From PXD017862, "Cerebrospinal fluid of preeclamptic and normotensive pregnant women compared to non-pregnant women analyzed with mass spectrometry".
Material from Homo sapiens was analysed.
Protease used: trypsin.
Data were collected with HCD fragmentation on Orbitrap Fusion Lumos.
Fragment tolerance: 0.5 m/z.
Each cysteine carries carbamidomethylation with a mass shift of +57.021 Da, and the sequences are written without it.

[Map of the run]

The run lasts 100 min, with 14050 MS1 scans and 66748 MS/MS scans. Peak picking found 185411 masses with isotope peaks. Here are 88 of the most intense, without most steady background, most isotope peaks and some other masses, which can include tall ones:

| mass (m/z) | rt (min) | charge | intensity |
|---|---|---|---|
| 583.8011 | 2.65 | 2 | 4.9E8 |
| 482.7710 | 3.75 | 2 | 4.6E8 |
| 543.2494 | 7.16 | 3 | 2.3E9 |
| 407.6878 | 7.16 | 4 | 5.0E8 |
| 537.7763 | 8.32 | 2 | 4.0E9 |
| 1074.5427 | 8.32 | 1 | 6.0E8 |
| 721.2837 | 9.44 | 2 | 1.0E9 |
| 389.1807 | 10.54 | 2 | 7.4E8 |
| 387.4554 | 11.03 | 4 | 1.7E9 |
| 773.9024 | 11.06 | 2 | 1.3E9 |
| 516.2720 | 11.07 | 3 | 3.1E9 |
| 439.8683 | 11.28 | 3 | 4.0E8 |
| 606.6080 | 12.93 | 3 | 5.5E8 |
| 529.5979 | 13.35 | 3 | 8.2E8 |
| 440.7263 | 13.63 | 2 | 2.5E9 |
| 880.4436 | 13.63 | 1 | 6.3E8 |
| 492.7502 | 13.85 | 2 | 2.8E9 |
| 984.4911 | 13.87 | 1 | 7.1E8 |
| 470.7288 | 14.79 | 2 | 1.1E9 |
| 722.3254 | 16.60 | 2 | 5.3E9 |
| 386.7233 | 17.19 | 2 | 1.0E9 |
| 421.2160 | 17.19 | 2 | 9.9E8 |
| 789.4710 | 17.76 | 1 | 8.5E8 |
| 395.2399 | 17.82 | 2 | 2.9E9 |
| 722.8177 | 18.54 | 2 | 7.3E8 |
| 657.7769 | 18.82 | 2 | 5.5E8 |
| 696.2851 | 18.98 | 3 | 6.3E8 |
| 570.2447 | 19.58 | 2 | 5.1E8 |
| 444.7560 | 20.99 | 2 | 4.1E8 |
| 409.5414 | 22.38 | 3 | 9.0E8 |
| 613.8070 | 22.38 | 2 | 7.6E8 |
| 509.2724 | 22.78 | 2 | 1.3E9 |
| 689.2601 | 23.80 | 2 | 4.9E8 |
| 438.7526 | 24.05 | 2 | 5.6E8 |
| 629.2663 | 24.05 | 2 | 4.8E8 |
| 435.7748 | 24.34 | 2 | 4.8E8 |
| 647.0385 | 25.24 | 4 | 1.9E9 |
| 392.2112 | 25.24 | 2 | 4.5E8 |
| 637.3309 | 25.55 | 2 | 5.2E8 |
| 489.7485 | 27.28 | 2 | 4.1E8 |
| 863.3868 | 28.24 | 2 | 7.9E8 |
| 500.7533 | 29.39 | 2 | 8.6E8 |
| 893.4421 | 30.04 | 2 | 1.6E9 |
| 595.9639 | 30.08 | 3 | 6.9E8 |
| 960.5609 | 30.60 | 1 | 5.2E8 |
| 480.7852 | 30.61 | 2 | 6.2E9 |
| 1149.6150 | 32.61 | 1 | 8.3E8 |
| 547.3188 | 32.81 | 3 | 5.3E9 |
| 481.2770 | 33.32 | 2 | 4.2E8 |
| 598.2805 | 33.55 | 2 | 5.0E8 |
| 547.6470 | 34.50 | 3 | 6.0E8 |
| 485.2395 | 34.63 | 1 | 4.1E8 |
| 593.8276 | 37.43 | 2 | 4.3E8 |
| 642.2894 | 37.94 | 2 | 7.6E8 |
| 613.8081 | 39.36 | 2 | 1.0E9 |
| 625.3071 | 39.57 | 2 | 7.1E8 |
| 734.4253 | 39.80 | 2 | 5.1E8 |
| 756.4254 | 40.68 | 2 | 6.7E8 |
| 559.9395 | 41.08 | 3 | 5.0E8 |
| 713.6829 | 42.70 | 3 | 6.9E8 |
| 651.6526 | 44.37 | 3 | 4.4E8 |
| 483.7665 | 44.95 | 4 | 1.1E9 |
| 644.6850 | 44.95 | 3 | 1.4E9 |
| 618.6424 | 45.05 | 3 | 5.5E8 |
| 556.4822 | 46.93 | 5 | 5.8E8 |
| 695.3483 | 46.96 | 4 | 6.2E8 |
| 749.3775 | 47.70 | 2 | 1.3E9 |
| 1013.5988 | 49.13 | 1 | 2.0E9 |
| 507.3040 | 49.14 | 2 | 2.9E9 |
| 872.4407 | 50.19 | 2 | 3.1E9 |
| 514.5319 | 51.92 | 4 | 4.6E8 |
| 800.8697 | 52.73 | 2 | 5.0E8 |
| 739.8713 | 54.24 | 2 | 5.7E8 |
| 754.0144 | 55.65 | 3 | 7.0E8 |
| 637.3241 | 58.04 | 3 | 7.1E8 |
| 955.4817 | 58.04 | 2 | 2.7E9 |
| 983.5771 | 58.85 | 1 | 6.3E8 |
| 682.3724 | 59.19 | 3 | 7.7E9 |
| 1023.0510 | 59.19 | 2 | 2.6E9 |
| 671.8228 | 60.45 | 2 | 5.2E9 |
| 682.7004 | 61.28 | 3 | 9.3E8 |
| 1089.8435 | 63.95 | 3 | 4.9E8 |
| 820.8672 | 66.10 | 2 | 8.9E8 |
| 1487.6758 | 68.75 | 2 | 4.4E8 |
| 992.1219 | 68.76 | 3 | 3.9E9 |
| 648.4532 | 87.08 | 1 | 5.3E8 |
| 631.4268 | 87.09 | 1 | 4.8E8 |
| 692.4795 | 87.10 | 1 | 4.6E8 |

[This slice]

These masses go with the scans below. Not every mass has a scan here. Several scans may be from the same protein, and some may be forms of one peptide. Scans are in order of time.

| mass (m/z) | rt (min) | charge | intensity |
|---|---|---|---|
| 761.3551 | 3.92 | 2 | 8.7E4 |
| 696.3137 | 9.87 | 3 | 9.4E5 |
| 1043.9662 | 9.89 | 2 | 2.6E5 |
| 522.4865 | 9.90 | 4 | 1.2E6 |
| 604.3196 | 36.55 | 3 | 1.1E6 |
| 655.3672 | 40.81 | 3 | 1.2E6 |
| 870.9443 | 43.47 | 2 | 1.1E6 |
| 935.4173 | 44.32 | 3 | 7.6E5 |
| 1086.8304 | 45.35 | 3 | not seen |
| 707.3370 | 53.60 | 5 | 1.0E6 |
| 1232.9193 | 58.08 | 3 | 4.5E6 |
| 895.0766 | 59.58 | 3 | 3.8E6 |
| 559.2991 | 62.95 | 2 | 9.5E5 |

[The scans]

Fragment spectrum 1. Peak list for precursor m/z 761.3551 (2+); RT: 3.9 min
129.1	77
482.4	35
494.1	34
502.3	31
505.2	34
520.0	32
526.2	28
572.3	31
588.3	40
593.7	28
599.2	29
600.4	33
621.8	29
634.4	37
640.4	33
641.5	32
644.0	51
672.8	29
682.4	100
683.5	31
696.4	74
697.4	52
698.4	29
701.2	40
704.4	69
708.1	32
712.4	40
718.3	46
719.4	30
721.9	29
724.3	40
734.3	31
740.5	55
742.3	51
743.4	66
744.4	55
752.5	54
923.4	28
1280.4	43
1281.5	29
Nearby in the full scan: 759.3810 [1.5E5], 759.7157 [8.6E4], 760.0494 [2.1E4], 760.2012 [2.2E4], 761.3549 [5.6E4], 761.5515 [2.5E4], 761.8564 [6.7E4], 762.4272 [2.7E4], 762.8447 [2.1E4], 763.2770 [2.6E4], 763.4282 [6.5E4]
Fragment annotation: 129.1 is y1-H2O, 505.2 is y5, 526.2 is y11²⁺, 588.3 is b12²⁺, 599.2 is b6, 752.5 is parent-H2O²⁺, 923.4 is y9, 1280.4 is y13, 1281.5 is y13 13C
Plausible peptides:
#1 LKDNGASTDDSAAEK (0.80)
#2 none of these (0.20)
From: Plexin domain-containing protein 2 (PLXDC2, Q6UX71), if the peptide is right

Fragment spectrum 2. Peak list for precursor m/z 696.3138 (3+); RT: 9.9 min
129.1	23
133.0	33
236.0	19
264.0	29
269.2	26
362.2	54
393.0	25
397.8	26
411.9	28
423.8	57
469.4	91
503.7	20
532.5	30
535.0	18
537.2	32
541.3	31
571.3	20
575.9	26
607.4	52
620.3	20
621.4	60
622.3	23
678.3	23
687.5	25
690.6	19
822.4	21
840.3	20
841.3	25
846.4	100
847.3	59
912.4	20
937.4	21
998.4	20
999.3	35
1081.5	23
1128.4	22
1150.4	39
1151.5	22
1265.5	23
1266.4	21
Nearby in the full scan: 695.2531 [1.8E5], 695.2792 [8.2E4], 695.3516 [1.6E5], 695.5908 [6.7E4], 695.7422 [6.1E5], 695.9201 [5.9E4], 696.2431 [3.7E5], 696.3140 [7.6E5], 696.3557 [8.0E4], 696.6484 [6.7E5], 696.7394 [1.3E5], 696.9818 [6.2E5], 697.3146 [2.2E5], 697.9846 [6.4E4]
Fragment annotation: 129.1 is y1-H2O, 269.2 is b4²⁺, 362.2 is b5²⁺, 411.9 is b6²⁺, 423.8 is y7²⁺, 469.4 is b7²⁺, 503.7 is y8²⁺ or b8-H2O²⁺, 532.5 is y9²⁺ or b9-H2O²⁺, 537.2 is b4, 541.3 is b9²⁺, 575.9 is y10²⁺, 620.3 is y5, 621.4 is b10²⁺, 690.6 is parent-H2O³⁺, 822.4 is b6, 846.4 is y7, 847.3 is y7 13C, 937.4 is b7, 1081.5 is b9, 1150.4 is y10, 1151.5 is y10 13C, 1265.5 is y11, 1266.4 is y11 13C
Plausible peptides:
#1 HRQDWVDSGCPEESKEK (0.99)
From: Plexin domain-containing protein 2 (PLXDC2, Q6UX71)

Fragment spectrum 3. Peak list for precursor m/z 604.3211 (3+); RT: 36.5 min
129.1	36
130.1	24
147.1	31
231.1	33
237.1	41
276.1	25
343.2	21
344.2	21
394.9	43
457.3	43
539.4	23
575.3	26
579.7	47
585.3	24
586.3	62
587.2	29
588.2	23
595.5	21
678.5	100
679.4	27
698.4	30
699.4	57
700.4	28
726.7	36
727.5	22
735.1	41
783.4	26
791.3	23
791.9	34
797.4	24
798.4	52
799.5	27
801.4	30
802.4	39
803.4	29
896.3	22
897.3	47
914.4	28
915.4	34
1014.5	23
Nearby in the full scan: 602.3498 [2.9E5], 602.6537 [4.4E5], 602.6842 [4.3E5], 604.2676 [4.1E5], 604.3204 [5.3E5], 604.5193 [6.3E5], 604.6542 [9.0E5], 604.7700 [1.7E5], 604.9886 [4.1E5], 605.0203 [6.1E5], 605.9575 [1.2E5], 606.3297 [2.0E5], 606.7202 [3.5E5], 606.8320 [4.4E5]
Fragment annotation: 343.2 is y3, 457.3 is y4, 586.3 is y5, 587.2 is y5 13C, 699.4 is y6, 700.4 is y6 13C, 735.1 is b13²⁺, 783.4 is b7-H2O or b14²⁺, 798.4 is y7, 799.5 is y7 13C, 801.4 is b7, 896.3 is b8-H2O, 914.4 is b8
Plausible peptides:
#1 LHQYDGSIVVIQ[+0.9840]NPAR (0.85)
#2 LHQ[+0.9840]YDGSIVVIQNPAR (0.10)
The site of the modification is ambiguous.
From: Cell adhesion molecule 4 (CADM4, Q8NFZ8)

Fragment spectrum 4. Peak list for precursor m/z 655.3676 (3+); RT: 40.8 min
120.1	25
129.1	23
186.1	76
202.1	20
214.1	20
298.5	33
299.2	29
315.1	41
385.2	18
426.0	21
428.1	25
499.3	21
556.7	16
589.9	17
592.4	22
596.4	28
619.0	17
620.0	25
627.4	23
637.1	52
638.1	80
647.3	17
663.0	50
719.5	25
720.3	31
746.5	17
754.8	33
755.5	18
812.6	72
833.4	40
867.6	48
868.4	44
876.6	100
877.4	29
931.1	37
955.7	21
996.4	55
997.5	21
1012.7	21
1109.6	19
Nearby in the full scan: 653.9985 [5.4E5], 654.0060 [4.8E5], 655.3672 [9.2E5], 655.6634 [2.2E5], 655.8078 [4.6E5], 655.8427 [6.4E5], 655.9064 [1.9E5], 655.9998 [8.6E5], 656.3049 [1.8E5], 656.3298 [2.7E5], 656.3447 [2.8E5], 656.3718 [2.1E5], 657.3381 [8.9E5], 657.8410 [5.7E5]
Fragment annotation: -
Plausible peptides: unassigned

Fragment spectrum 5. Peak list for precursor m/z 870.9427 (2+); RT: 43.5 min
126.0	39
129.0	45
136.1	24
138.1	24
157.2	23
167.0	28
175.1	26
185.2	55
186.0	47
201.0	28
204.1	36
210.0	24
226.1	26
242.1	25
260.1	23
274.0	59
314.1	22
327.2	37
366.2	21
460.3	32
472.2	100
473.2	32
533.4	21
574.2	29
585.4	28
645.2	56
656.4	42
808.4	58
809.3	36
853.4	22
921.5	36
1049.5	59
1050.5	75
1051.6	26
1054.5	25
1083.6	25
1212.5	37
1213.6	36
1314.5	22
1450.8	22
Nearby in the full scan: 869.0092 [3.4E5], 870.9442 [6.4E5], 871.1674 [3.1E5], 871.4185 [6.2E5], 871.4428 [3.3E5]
Fragment annotation: 129.0 is y1-H2O, 136.1 is Y immonium, 157.2 is a2, 167.0 is b2-H2O, 185.2 is b2, 242.1 is y2-H2O, 260.1 is y2, 314.1 is b3, 460.3 is y4, 574.2 is y5, 645.2 is y6, 808.4 is y7, 809.3 is y7 13C, 921.5 is y8, 1049.5 is y10, 1212.5 is y11
Plausible peptides:
#1 IAENTYGAIYANAELK (0.99)
From: Contactin-1 (CNTN1, Q12860)

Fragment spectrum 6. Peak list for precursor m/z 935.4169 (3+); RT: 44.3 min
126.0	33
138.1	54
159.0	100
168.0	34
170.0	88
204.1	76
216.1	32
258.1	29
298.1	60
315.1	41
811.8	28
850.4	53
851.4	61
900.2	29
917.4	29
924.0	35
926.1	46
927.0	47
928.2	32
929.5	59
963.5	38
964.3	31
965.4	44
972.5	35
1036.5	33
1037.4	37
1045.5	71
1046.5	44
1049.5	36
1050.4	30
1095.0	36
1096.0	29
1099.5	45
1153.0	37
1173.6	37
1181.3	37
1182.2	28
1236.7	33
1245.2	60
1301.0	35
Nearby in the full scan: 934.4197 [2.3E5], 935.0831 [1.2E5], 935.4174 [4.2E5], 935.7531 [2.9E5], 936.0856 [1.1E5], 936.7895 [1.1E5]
Fragment annotation: 138.1 is y2²⁺, 159.0 is W immonium, 258.1 is y2-NH3, 315.1 is b2, 928.2 is y7 or y15²⁺, 1045.5 is y17²⁺, 1095.0 is y18²⁺, 1245.2 is y21²⁺
Plausible peptides:
#1 WQEGNVFSCSVMHEALHN[+0.9840]HYTQK with an M+1 precursor (0.50)
#2 none of these (0.50)
From: Immunoglobulin heavy constant gamma 4 (IGHG4, P01861), if the peptide is right

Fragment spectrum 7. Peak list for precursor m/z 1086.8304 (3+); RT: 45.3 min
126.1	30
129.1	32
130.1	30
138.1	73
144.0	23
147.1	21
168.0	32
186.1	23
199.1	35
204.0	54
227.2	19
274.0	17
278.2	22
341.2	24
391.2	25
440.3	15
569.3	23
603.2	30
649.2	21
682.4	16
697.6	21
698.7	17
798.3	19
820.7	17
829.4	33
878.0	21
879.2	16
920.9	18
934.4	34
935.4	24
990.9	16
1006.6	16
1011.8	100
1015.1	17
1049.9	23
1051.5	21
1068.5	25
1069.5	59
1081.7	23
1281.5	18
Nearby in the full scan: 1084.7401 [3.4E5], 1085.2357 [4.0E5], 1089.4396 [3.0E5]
Fragment annotation: 129.1 is y1-H2O, 147.1 is y1, 199.1 is a2, 227.2 is b2, 278.2 is y2, 391.2 is y3, 649.2 is y5, 829.4 is b7, 934.4 is y7, 935.4 is y7 13C, 990.9 is b17²⁺, 1011.8 is y25³⁺
Plausible peptides:
#1 ILPHRPDNEESCNSSEDESKWVEELMK (0.90)
From: Autotaxin (ENPP2, Q13822)

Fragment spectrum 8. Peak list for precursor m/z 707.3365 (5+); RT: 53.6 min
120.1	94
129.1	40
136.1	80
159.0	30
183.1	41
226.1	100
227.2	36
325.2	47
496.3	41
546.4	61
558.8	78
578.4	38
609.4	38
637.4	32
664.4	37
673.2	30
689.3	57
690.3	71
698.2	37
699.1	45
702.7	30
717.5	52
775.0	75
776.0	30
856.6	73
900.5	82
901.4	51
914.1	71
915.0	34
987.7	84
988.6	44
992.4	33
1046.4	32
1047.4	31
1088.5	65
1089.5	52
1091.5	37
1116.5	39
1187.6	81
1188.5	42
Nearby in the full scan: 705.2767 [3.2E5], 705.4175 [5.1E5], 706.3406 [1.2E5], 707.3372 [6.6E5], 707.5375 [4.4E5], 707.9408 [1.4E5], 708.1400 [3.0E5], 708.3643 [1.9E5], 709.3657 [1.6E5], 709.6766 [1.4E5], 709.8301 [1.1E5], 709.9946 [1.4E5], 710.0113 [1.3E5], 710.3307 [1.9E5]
Fragment annotation: 120.1 is F immonium, 129.1 is y1-H2O, 136.1 is Y immonium, 546.4 is b10²⁺, 578.4 is y10²⁺, 717.5 is y12²⁺, 775.0 is y13²⁺, 856.6 is y14²⁺, 914.1 is y15²⁺, 987.7 is y16²⁺, 992.4 is b9 or b18²⁺, 1091.5 is b10
Plausible peptides:
#1 YASERN[+0.9840]GVNVISGPIFDYDYDGLHDTEDKIK with an M+1 precursor (0.65)
#2 YASERNGVN[+0.9840]VISGPIFDYDYDGLHDTEDKIK with an M+1 precursor (0.15)
#3 none of these (0.20)
From: Autotaxin (ENPP2, Q13822), if the peptide is right

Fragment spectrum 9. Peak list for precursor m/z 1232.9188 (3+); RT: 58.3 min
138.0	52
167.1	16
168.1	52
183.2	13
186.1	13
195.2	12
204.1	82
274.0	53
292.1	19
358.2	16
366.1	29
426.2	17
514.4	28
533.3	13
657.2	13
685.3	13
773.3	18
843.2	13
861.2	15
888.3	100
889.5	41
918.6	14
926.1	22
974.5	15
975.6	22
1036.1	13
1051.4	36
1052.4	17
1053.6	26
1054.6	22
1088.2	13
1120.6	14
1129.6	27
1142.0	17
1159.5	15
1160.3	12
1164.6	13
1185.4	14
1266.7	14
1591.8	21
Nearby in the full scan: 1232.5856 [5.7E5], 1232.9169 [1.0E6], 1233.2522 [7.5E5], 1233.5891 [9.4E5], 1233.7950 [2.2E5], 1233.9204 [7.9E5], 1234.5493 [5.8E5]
Fragment annotation: 167.1 is y3²⁺, 186.1 is y2-H2O, 204.1 is y2, 358.2 is b3, 366.1 is b7²⁺, 514.4 is b5, 533.3 is y5, 773.3 is b21³⁺ or y7-H2O, 861.2 is b16²⁺, 888.3 is y8, 889.5 is y8 13C, 974.5 is b9, 1051.4 is y9, 1052.4 is y9 13C, 1164.6 is y10, 1266.7 is b23²⁺, 1591.8 is y28²⁺
Plausible peptides:
#1 YGHGVSEEDKGFGPIFEEQPINTIYPEESLEGK with an M+1 precursor (0.90)
From: Contactin-1 (CNTN1, Q12860)

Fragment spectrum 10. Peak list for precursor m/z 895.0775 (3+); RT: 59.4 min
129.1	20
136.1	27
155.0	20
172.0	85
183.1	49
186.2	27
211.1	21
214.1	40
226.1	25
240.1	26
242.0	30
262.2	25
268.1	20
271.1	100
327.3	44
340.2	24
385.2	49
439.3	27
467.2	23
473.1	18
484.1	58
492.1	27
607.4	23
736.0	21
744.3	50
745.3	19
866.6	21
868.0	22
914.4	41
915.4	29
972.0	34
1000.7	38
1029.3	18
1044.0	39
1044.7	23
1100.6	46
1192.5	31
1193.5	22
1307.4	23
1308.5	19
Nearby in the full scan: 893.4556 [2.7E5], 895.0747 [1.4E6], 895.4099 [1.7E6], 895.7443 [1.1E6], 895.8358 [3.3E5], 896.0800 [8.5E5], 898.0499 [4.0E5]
Fragment annotation: 129.1 is y1-H2O, 136.1 is Y immonium, 155.0 is b2-NH3, 172.0 is b2, 262.2 is y2, 271.1 is b3, 385.2 is b4, 467.2 is b5-NH3, 484.1 is b5, 492.1 is y4, 607.4 is b12²⁺, 736.0 is y12²⁺, 744.3 is y6, 745.3 is y6 13C, 866.6 is y14²⁺, 914.4 is y8, 915.4 is y8 13C, 972.0 is y16²⁺, 1000.7 is y17²⁺, 1029.3 is y9, 1044.0 is y18²⁺, 1100.6 is y19²⁺, 1192.5 is y10, 1193.5 is y10 13C, 1307.4 is y11, 1308.5 is y11 13C
Plausible peptides:
#1 NGVNVISGPIFDYDYDGLHDTEDK (0.99)
From: Autotaxin (ENPP2, Q13822)

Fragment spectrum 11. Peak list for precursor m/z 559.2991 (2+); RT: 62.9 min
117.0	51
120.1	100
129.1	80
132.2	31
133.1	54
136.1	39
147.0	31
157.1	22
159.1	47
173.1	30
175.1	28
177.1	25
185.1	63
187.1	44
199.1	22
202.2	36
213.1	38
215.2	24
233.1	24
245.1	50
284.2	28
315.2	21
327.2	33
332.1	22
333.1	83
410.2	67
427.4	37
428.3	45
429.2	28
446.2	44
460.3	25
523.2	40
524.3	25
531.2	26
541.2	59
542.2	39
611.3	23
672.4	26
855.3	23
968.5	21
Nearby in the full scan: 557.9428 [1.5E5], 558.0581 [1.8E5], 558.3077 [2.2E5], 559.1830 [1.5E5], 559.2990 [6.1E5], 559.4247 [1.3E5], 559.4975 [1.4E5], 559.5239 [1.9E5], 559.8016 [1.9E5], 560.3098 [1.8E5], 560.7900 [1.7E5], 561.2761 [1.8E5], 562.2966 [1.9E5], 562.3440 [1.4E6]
Fragment annotation: 132.2 is y1, 202.2 is b2, 245.1 is y2, 315.2 is b3-H2O, 333.1 is b3, 446.2 is b4, 672.4 is y7, 855.3 is b9-H2O, 968.5 is b10-H2O
Plausible peptides:
#1 NSMIPSAATLI (0.98)
From: Calsyntenin-3 (CLSTN3, Q9BQT9)

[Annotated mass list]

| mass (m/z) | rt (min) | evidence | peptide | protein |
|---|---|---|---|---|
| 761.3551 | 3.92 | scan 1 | LKDNGASTDDSAAEK (uncertain) | PLXDC2, if the peptide is right |
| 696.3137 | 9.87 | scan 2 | HRQDWVDSGCPEESKEK | PLXDC2 |
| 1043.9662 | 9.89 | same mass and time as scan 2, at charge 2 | HRQDWVDSGCPEESKEK | PLXDC2 |
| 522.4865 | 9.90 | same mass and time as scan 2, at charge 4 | HRQDWVDSGCPEESKEK | PLXDC2 |
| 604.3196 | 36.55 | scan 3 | LHQYDGSIVVIQ[+0.9840]NPAR (site uncertain) | CADM4 |
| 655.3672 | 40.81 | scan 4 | unassigned | - |
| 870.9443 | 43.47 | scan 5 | IAENTYGAIYANAELK | CNTN1 |
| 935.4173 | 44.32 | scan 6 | WQEGNVFSCSVMHEALHN[+0.9840]HYTQK with an M+1 precursor (only a guess) | IGHG4, if the peptide is right |
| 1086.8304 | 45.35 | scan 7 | ILPHRPDNEESCNSSEDESKWVEELMK | ENPP2 |
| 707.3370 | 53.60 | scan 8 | YASERN[+0.9840]GVNVISGPIFDYDYDGLHDTEDKIK with an M+1 precursor (uncertain) | ENPP2, if the peptide is right |
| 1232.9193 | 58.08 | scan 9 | YGHGVSEEDKGFGPIFEEQPINTIYPEESLEGK with an M+1 precursor | CNTN1 |
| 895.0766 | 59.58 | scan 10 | NGVNVISGPIFDYDYDGLHDTEDK | ENPP2 |
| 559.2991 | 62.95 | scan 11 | NSMIPSAATLI | CLSTN3 |

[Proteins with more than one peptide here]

- Scans 5 and 9: 2 peptides of Contactin-1 (CNTN1, Q12860). These scans cover residues 28-60 and 392-407 of its 1018 residues.
- Scans 7 and 10: 2 peptides of Autotaxin (ENPP2, Q13822). These scans cover residues 729-752 and 795-821 of its 863 residues. Scan 8 may belong here too.